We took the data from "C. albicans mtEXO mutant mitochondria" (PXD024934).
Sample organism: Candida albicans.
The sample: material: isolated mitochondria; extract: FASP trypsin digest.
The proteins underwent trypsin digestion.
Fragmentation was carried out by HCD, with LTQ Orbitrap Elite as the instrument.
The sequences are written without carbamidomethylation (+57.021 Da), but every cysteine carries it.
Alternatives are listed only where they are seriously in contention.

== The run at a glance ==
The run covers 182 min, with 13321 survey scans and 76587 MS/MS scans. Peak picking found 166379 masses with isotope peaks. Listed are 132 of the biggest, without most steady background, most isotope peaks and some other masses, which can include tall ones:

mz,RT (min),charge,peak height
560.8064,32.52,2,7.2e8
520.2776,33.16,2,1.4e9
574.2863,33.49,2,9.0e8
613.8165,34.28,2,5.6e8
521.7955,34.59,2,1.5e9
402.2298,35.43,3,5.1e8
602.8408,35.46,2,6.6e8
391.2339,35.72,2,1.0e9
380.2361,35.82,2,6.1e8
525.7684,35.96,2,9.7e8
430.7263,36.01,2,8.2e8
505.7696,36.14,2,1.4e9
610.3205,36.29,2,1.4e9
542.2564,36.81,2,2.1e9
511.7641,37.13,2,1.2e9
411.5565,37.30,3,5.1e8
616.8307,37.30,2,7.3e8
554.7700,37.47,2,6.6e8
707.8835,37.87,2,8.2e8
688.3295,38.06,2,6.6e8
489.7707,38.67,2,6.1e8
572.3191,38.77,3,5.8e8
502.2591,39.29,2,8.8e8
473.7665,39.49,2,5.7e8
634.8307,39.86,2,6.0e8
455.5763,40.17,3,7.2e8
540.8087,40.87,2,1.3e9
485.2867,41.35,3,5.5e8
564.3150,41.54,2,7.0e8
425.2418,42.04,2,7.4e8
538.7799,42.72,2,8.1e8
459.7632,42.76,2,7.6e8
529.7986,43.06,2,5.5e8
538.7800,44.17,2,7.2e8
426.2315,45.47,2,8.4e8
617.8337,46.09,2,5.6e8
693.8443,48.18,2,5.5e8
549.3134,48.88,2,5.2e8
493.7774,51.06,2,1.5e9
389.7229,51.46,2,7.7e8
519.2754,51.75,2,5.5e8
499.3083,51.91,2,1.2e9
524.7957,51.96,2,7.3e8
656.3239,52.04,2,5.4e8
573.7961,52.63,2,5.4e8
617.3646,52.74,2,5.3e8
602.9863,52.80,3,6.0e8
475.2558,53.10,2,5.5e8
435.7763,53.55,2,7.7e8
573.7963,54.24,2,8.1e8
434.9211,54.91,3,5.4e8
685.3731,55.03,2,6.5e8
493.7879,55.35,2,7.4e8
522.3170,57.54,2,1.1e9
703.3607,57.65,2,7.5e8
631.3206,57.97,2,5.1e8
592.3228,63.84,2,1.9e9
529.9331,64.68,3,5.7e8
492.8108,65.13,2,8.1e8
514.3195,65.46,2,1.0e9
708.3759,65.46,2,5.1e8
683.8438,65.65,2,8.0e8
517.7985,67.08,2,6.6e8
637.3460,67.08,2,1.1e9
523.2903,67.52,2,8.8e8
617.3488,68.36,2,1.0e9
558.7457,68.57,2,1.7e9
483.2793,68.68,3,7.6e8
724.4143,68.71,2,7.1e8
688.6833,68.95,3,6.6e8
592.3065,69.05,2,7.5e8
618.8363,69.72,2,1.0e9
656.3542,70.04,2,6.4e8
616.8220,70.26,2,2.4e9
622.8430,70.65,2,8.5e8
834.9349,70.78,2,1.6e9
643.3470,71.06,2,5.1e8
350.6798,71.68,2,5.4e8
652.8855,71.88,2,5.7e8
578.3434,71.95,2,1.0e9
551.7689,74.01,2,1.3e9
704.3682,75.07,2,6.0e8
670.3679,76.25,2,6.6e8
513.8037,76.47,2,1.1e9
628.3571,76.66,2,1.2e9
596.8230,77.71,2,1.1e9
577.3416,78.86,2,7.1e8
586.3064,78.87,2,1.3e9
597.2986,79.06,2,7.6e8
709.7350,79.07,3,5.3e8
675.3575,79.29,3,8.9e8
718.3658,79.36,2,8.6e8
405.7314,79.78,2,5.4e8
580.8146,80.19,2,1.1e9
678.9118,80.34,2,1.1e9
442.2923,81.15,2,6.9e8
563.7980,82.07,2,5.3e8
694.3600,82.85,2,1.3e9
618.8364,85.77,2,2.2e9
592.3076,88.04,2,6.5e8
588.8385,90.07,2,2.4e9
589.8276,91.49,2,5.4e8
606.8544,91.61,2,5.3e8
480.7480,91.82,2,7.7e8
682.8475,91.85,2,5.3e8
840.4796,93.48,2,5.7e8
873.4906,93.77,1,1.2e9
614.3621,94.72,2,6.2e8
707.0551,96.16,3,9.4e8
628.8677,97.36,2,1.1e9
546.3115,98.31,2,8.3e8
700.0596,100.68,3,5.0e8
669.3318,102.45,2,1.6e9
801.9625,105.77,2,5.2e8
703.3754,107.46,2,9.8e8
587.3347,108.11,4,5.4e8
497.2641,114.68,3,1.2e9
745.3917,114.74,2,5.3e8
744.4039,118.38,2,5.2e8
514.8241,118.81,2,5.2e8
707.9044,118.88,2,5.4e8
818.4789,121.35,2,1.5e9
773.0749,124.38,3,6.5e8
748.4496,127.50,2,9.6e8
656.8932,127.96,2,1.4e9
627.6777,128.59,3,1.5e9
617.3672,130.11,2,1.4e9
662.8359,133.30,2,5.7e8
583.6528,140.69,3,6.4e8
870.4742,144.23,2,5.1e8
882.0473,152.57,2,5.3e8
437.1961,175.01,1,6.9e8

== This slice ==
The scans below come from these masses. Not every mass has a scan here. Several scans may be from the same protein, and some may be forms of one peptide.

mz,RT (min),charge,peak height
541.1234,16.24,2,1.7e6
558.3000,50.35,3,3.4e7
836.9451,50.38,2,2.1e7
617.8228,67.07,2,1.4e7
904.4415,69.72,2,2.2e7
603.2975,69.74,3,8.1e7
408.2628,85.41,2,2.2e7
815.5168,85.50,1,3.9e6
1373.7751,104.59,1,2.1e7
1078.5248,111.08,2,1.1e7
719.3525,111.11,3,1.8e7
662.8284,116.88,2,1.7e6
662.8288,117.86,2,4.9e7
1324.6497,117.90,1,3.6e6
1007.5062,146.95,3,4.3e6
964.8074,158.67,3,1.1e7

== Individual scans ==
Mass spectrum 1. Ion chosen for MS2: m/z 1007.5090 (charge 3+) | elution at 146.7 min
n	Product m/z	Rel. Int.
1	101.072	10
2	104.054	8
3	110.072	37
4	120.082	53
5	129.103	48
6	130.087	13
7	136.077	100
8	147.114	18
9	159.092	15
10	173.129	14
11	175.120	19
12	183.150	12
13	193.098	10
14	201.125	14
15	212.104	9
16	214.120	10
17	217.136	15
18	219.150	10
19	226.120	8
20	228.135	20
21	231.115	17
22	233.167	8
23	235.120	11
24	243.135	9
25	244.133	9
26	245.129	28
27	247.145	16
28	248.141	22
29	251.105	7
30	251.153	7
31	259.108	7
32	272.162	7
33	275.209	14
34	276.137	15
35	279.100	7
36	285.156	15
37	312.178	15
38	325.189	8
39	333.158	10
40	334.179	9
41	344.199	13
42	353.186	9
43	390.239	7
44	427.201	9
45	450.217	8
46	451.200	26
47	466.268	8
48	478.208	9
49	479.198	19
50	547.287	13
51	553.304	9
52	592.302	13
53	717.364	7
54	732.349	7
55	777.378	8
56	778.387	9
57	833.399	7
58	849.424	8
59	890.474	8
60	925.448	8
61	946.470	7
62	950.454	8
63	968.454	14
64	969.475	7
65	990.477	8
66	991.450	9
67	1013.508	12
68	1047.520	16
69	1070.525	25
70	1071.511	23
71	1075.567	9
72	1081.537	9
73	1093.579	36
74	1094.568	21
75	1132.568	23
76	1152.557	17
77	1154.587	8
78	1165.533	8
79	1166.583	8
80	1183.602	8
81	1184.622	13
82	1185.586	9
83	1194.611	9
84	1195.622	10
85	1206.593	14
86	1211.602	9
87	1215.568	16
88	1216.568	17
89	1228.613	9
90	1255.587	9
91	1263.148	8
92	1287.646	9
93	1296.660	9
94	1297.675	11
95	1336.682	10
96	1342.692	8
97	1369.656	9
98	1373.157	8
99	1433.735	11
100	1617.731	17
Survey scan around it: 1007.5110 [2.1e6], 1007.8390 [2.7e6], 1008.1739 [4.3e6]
Best match: QFGYLFPNTEFEIHLIGPEAYYDKK selected as M+1 (90%); QFGYLFPN(deam)TEFEIHLIGPEAYYDKK (5%)
A deamidated peptide is hard to tell from a heavier isotope of the unmodified one.
Matched peaks, assuming the first:
ion	m/z
y1	147.114
y2	275.209
y3	390.239
y4	553.304
y8	1013.508
y9	1070.525
y10	1183.602
y10^2+	592.302
y11	1296.660
y12	1433.735
y12^2+	717.364
y19^2+	1132.568
b2	276.137
b3	333.158
b20^2+	1152.557
b23^2+	1373.157
y1-H2O	129.103
y1-NH3	130.087
y7-NH3^2+	450.217
y10-NH3	1166.583
b2-NH3	259.108
b4-H2O	478.208
b4-NH3	479.198
b8-NH3	950.454
a1	101.072
a2	248.141
internal GYL	334.179
immonium H	110.072
immonium F	120.082
immonium Y	136.077

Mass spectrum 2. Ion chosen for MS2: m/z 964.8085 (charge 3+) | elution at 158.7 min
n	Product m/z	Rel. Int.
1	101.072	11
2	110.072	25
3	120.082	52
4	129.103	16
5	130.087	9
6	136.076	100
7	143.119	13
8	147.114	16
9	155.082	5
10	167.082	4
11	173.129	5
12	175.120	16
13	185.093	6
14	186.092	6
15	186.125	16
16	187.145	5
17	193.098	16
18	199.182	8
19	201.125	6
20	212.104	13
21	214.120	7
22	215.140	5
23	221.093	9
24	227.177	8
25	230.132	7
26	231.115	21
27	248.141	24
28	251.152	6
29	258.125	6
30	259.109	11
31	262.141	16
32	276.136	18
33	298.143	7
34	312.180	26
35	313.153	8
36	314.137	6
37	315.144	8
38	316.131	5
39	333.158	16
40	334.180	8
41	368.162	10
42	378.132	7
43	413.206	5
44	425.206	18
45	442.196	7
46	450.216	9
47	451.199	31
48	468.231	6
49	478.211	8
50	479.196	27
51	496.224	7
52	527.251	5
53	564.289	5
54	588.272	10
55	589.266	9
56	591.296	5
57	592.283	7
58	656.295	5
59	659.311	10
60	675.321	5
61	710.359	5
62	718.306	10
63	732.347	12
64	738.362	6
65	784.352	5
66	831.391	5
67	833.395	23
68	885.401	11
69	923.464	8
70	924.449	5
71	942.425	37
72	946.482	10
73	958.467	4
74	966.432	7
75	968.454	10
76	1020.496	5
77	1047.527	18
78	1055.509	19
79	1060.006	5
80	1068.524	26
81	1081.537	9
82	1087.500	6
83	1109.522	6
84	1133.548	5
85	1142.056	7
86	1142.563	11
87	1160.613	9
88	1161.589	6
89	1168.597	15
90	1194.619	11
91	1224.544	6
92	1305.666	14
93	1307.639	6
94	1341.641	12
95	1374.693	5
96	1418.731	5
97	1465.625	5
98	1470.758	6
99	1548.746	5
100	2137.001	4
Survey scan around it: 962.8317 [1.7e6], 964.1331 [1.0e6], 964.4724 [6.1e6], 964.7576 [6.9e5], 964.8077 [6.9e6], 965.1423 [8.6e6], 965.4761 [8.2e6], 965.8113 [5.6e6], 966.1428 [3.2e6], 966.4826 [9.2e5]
Best match: QFGYLFPNTEFEIHLIGPEAYYDK selected as M+1 (95%)
Matched peaks:
ion	m/z
y1	147.114
y2	262.141
y3	425.206
y4	588.272
y5	659.311
y7	885.401
y8	942.425
y9	1055.509
y10	1168.597
y11	1305.666
y12	1418.731
y19^2+	1142.056
b2	276.136
b3	333.158
b4	496.224
b9	1068.524
y1-H2O	129.103
y1-NH3	130.087
y18-NH3^2+	1060.006
y19-NH3^2+	1133.548
b2-H2O	258.125
b2-NH3	259.109
b3-H2O	315.144
b3-NH3	316.131
b4-H2O	478.211
b4-NH3	479.196
b5-H2O	591.296
b5-NH3	592.283
b6-H2O	738.362
a1	101.072
a2	248.141
a4	468.231
prec-H2O^3+	958.467
internal GP	155.082
internal GY-CO	193.098
internal LI-CO	199.182
internal PN	212.104
internal GY	221.093
internal LI	227.177
internal IH	251.152
internal PEA	298.143
internal PNT	313.153
internal GYL	334.180
internal FGY	368.162
internal PNTE	442.196
internal PNTEF	589.266
internal PNTEFE	718.306
immonium H	110.072
immonium F	120.082
immonium Y	136.076
y19^2+ isotope	1142.563

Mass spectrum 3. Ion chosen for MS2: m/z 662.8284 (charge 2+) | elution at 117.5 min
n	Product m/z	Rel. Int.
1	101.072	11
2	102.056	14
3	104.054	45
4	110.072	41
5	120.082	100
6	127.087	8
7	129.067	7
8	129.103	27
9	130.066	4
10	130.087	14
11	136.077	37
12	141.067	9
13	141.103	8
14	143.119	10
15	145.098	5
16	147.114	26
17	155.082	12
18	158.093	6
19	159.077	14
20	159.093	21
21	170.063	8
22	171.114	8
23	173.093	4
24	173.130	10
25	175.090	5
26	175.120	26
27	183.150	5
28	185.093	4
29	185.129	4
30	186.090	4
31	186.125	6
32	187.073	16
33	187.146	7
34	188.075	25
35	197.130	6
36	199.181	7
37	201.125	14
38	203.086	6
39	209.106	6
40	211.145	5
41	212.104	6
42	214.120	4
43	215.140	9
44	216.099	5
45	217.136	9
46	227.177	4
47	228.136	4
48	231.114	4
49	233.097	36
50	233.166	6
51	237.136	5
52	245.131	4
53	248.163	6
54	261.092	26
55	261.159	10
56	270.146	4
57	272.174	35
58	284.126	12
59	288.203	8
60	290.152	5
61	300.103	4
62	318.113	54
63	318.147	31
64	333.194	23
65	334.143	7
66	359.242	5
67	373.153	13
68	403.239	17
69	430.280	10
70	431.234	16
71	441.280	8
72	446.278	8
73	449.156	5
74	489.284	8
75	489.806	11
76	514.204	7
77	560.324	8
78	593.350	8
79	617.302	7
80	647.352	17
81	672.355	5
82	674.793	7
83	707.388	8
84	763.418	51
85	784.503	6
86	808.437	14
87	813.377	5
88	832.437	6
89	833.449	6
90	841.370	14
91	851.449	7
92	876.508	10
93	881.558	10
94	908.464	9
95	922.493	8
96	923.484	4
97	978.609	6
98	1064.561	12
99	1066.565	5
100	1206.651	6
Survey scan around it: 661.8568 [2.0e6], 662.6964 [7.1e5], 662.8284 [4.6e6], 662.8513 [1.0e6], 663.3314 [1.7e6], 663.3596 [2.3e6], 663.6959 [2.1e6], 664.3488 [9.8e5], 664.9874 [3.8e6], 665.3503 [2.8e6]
Best match: MEGMLPGYIWK (99%)
Matched peaks:
ion	m/z
y1	147.114
y2	333.194
y3	446.278
y6	763.418
y7	876.508
y9	1064.561
b2	261.092
b3	318.113
b4	449.156
y1-H2O	129.103
y1-NH3	130.087
b3-H2O	300.103
a2	233.097
internal PGY	318.147
internal LPGY	431.234
immonium E	102.056
immonium M	104.054
immonium Y	136.077
immonium W	159.093

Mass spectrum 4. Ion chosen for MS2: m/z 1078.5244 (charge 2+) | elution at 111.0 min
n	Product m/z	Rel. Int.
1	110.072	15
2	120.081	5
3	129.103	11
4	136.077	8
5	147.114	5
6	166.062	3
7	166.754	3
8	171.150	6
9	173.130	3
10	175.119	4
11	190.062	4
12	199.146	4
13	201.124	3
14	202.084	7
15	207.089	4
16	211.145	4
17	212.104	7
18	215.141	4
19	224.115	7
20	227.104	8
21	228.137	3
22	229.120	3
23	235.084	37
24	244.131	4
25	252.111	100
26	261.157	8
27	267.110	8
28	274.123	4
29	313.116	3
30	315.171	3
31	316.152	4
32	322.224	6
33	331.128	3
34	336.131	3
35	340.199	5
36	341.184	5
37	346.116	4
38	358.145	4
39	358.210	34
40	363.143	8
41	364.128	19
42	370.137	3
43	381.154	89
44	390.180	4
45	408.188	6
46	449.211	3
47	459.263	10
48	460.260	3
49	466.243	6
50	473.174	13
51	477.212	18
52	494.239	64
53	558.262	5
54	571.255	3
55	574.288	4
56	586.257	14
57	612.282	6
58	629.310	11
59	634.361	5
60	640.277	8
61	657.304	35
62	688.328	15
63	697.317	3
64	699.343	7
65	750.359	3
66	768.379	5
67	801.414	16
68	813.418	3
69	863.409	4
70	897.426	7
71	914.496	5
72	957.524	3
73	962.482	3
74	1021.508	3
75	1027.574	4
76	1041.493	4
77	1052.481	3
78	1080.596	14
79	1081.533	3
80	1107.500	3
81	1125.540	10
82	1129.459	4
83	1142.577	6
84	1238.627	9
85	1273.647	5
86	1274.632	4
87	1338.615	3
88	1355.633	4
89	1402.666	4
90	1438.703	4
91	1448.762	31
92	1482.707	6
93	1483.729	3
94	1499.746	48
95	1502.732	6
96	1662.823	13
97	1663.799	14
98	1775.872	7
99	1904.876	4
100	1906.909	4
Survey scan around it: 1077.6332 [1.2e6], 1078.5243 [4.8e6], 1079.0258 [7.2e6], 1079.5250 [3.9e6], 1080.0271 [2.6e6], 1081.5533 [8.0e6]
Best match: NHELYPEMDIILNDTPNK (99%)
Matched peaks:
ion	m/z
y1	147.114
y2	261.157
y3	358.210
y4	459.263
y5	574.288
y6	688.328
y7	801.414
y8	914.496
y9	1027.574
y11	1273.647
y13	1499.746
y14	1662.823
y15	1775.872
y17^2+	1021.508
b2	252.111
b3	381.154
b4	494.239
b5	657.304
b9	1129.459
b11	1355.633
y1-H2O	129.103
y2-NH3	244.131
y3-H2O	340.199
y3-NH3	341.184
y13-NH3	1482.707
b2-NH3	235.084
b3-H2O	363.143
b3-NH3	364.128
b4-NH3	477.212
b5-NH3	640.277
b11-NH3	1338.615
a2	224.115
a4	466.243
a5	629.310
internal DI-CO	201.124
internal PN	212.104
internal PE	227.104
internal LN	228.137
internal DI	229.120
internal HE	267.110
internal NDT-H2O	313.116
internal NDT	331.128
internal PEM	358.145
internal PEMD	473.174
internal PEMDI	586.257
internal PEMDII	699.343
immonium H	110.072
immonium Y	136.077

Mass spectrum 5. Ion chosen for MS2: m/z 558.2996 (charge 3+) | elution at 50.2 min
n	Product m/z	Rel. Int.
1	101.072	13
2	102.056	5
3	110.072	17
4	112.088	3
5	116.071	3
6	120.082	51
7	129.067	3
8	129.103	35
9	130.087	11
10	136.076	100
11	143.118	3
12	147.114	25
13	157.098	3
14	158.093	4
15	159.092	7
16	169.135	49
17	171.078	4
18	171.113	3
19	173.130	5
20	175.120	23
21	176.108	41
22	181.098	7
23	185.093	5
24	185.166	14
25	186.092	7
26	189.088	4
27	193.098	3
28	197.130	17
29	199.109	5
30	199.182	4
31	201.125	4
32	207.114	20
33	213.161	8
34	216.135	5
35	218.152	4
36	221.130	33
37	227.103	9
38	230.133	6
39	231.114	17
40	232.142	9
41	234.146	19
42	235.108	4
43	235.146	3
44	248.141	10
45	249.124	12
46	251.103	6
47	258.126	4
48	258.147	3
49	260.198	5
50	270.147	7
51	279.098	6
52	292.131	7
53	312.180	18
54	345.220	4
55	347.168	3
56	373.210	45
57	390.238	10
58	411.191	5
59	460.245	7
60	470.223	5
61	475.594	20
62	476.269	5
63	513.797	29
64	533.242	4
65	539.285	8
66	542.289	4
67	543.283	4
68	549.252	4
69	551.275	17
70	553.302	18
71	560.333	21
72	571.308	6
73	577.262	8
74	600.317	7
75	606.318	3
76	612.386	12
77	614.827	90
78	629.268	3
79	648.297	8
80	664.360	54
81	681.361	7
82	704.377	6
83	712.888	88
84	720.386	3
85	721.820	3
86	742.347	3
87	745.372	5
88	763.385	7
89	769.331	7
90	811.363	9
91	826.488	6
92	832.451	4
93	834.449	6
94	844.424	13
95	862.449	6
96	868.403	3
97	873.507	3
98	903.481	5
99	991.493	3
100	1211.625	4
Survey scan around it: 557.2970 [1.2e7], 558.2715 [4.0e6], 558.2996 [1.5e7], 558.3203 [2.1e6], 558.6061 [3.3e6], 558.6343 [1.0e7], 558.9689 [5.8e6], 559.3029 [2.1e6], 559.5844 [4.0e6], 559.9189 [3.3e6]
Best match: FTPVSDSNGRPLVQR (99%)
Matched peaks:
ion	m/z
y1	175.120
y5	612.386
y9^2+	513.797
y10^2+	571.308
y11^2+	614.827
y12^2+	664.360
y13^2+	712.888
y13^3+	475.594
b2	249.124
y1-NH3	158.093
y11-NH3	1211.625
y11-NH3^2+	606.318
y13-NH3^2+	704.377
b2-H2O	231.114
a2	221.130
immonium Q	101.072
immonium R-NH3	112.088
immonium F	120.082

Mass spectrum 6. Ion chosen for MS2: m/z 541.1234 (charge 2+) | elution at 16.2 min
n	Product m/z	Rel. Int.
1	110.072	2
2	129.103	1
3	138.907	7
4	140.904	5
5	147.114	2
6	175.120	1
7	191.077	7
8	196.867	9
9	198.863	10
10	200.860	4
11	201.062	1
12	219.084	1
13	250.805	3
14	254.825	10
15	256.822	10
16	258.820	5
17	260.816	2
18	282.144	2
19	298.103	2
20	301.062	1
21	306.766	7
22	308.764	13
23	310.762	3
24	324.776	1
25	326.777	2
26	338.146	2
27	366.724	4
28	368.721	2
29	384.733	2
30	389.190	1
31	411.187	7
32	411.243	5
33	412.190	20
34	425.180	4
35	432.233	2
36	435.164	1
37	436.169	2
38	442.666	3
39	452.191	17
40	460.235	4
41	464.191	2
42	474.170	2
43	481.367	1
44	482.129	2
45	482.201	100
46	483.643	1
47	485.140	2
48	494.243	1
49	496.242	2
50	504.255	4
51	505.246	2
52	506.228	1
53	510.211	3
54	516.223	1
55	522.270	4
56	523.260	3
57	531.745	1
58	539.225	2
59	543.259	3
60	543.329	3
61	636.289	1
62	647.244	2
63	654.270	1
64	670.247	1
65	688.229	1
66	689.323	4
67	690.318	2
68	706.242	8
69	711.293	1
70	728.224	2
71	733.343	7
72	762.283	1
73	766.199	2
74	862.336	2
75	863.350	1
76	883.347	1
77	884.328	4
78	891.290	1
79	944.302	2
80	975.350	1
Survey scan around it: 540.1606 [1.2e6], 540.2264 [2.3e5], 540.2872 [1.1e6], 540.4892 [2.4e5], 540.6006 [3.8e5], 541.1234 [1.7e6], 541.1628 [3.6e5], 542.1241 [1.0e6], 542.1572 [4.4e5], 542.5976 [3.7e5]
Best match: unknown

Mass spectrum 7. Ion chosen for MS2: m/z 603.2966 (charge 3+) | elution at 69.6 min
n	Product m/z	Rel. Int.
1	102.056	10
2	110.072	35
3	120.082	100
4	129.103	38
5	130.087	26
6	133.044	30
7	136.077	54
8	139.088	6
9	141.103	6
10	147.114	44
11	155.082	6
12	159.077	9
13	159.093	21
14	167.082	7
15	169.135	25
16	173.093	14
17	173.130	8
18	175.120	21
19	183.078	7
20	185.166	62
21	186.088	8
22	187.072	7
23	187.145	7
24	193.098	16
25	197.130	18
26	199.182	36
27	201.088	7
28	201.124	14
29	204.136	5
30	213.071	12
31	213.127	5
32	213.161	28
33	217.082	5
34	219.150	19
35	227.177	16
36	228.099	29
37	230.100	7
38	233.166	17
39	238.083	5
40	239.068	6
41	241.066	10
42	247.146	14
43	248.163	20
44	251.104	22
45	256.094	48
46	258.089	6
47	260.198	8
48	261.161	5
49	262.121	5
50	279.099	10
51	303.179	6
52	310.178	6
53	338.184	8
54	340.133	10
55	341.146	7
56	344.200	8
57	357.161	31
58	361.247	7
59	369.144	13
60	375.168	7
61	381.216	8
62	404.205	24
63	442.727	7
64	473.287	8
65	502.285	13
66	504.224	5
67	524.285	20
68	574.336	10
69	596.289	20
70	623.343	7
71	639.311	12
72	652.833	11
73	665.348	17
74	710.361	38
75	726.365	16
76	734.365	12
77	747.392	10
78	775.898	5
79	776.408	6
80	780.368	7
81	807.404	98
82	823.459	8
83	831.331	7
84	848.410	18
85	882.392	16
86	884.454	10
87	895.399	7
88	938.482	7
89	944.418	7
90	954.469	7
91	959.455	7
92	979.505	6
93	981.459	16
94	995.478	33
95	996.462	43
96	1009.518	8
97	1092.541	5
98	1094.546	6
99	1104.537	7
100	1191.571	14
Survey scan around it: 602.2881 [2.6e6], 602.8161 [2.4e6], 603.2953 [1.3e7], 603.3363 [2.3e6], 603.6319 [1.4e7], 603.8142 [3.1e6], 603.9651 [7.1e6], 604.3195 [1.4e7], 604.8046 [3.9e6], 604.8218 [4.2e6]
Best match: CPVFISGYHEQELTK (99%)
Matched peaks:
ion	m/z
y1	147.114
y2	248.163
y3	361.247
y6	747.392
y7	884.454
y7^2+	442.727
y9	1104.537
y10	1191.571
y10^2+	596.289
y11^2+	652.833
y12^2+	726.365
y13^2+	775.898
b2	258.089
b3	357.161
y1-H2O	129.103
y1-NH3	130.087
a1	133.044
a2	230.100
internal PVF	344.200
immonium E	102.056
immonium H	110.072
immonium F	120.082
immonium Y	136.077

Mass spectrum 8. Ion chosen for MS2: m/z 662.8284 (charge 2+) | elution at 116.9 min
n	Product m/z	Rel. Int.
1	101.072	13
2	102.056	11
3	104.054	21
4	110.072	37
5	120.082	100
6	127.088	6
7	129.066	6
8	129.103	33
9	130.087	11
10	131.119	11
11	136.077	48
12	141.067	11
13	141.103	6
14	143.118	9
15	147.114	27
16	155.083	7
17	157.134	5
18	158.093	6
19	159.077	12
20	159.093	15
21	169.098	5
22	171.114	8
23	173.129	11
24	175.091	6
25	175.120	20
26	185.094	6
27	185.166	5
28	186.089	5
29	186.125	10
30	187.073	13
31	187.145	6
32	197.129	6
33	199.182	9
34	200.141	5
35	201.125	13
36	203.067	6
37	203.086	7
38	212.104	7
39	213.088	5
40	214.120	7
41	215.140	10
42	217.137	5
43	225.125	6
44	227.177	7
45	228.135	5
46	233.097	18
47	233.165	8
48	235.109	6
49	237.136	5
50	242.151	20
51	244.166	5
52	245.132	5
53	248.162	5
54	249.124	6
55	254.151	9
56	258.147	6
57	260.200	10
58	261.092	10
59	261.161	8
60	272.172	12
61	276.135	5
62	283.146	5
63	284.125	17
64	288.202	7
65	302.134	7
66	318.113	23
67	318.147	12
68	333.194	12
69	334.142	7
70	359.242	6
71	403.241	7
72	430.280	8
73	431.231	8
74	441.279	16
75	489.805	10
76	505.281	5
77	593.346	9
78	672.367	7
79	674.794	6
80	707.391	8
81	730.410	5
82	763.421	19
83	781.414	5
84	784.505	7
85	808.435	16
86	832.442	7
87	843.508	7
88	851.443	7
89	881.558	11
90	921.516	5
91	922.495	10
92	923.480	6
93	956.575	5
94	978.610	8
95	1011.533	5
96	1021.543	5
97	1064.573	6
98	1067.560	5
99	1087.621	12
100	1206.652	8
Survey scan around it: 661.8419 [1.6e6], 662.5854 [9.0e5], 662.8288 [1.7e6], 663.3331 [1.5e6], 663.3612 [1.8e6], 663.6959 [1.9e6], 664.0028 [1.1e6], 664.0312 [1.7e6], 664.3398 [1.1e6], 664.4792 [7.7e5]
The same precursor as scan 3. Recurring here: scan 3's b2, b3, y1, y2, y6 and y9.
Best match: MEGMLPGYIWK (99%)
Matched peaks:
ion	m/z
y1	147.114
y2	333.194
y6	763.421
y9	1064.573
b2	261.092
b3	318.113
y1-H2O	129.103
y1-NH3	130.087
a2	233.097
immonium E	102.056
immonium M	104.054
immonium Y	136.077
immonium W	159.093

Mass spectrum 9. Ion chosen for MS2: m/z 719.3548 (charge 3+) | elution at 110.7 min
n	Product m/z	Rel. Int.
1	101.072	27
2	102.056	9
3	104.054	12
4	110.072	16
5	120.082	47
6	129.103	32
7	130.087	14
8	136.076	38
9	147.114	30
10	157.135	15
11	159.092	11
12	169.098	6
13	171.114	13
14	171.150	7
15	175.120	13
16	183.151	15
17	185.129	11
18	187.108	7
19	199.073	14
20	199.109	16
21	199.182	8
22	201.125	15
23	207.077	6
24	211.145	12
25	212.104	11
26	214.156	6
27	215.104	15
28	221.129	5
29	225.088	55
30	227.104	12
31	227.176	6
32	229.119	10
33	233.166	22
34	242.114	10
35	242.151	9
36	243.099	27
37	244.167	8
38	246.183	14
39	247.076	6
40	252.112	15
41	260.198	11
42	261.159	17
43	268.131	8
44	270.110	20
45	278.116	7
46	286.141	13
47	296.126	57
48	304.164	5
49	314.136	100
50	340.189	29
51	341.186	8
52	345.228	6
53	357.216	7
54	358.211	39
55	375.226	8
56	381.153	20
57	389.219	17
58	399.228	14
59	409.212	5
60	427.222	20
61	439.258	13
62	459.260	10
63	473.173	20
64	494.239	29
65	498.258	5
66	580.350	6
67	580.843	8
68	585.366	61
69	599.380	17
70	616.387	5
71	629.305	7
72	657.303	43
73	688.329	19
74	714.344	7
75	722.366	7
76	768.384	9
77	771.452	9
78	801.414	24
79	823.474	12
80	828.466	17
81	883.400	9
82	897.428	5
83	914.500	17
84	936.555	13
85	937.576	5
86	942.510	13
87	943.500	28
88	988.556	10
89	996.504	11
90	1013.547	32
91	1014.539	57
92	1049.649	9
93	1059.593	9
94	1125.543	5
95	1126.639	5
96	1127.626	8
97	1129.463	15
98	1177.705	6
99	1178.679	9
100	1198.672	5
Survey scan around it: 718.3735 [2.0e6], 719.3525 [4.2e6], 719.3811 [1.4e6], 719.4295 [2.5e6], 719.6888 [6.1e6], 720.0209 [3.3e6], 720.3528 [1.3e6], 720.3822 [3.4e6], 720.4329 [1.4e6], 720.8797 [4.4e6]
Same neutral mass as scan 4, in a different charge state and at about the same time. Recurring here: that scan's b9, y1, y2, y3, y4, y6, y7 and y8.
Best match: NHELYPEMDIILNDTPNK (99%)
Matched peaks:
ion	m/z
y1	147.114
y2	261.159
y3	358.211
y4	459.260
y6	688.329
y7	801.414
y8	914.500
b2	252.112
b3	381.153
b4	494.239
b5	657.303
b7	883.400
b9	1129.463
y1-H2O	129.103
y1-NH3	130.087
y3-NH3	341.186
y4-H2O^2+	221.129
a5	629.305
internal DTP-H2O	296.126
internal DTP	314.136
internal PEMD	473.173
immonium E	102.056
immonium M	104.054
immonium H	110.072
immonium Y	136.076
Probable co-eluting peptide: FLQLLSHPIELK [z=2] - y2 260.198, b3 389.219, y5 599.380, y7 823.474, y8 936.555, y9 1049.649, y10 1177.705

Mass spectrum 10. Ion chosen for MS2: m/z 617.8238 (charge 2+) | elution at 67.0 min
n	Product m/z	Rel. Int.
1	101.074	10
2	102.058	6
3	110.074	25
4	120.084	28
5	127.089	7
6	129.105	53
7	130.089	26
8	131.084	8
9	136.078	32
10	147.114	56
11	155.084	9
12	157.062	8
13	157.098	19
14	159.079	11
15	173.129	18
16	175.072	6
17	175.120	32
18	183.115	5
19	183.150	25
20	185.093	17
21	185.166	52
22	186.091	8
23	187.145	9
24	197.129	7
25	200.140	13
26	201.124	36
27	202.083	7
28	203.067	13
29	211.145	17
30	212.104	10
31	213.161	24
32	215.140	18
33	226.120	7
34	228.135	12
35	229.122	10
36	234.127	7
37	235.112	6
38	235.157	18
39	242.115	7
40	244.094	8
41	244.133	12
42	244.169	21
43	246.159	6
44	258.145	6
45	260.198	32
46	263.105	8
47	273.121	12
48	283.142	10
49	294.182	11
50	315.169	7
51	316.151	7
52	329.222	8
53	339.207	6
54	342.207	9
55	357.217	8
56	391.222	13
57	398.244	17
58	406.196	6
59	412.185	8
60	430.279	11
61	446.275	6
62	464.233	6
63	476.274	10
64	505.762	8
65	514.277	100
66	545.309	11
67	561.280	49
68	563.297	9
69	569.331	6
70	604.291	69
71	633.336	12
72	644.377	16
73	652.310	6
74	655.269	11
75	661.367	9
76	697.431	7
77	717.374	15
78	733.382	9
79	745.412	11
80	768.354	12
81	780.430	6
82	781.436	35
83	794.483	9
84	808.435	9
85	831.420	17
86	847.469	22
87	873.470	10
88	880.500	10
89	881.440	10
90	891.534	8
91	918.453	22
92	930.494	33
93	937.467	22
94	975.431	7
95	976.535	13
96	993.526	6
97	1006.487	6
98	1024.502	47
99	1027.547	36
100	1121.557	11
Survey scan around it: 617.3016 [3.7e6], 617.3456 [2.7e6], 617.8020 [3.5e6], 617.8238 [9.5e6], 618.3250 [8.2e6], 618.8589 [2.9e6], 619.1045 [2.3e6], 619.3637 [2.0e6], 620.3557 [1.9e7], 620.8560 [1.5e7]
Best match: LPSGFQESELK (99%)
Matched peaks:
ion	m/z
y1	147.114
y2	260.198
y4	476.274
y6	733.382
y8	937.467
y9	1024.502
y10	1121.557
y10^2+	561.280
b2	211.145
y1-NH3	130.089
y9-H2O	1006.487
a2	183.150
immonium F	120.084
Probable co-eluting peptide: SDLSNLPNMSR [z=2] - y1 175.120, b2 203.067, b3 316.151, y5 604.291, y6 717.374, y7 831.420, y8 918.453

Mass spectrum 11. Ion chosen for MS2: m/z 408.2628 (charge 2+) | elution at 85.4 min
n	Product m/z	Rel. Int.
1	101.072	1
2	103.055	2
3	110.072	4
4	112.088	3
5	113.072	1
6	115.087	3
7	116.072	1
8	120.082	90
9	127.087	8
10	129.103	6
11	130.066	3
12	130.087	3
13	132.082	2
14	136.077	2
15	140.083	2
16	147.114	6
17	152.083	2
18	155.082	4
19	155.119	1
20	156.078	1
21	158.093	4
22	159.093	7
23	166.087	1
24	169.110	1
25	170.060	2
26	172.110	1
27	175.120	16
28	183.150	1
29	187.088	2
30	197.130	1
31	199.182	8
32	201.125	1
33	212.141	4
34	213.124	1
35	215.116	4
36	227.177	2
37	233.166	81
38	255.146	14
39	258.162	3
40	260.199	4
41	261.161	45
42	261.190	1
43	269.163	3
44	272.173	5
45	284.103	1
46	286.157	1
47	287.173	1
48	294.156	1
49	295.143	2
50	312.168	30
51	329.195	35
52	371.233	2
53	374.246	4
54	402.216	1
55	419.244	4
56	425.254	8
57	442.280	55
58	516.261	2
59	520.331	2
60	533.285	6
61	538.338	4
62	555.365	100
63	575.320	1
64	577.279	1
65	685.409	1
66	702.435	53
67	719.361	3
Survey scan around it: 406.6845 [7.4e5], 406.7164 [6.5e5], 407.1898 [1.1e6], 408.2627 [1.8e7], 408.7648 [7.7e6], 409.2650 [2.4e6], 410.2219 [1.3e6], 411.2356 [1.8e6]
Best match: IFLIGPR (90%)
Matched peaks:
ion	m/z
y1	175.120
y2	272.173
y3	329.195
y4	442.280
y5	555.365
y6	702.435
b2	261.161
b3	374.246
y1-NH3	158.093
y2-NH3	255.146
y3-NH3	312.168
y4-NH3	425.254
y5-NH3	538.338
y6-NH3	685.409
a2	233.166
internal GP-CO	127.087
internal GP	155.082
internal LI-CO	199.182
internal LI	227.177
immonium R-NH3	112.088
immonium F	120.082

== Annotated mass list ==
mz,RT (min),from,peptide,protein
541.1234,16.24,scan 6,unknown,-
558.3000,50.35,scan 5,FTPVSDSNGRPLVQR,MSS51
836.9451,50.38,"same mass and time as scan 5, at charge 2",FTPVSDSNGRPLVQR,MSS51
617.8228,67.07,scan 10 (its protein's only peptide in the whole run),LPSGFQESELK,NOP15 (rests on one peptide)
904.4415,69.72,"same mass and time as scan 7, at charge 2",CPVFISGYHEQELTK,MSS51
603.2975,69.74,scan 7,CPVFISGYHEQELTK,MSS51
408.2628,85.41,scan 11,IFLIGPR,MSS51
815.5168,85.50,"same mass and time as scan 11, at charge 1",IFLIGPR,MSS51
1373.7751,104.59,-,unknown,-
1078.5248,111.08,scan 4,NHELYPEMDIILNDTPNK,MSS51
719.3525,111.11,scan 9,NHELYPEMDIILNDTPNK,MSS51
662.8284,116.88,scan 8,MEGMLPGYIWK,MSS51
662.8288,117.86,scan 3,MEGMLPGYIWK,MSS51
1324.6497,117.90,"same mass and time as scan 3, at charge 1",MEGMLPGYIWK,MSS51
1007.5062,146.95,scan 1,QFGYLFPNTEFEIHLIGPEAYYDKK selected as M+1,MSS51
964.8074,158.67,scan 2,QFGYLFPNTEFEIHLIGPEAYYDK selected as M+1,MSS51

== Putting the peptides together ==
- Scans 1, 2, 3, 4, 5, 7, 8, 9 and 11: 7 peptides of Mss51p (MSS51, A0A1D8PU44). These scans cover residues 241-283, 287-301, 361-375 and 382-399 of its 435 residues.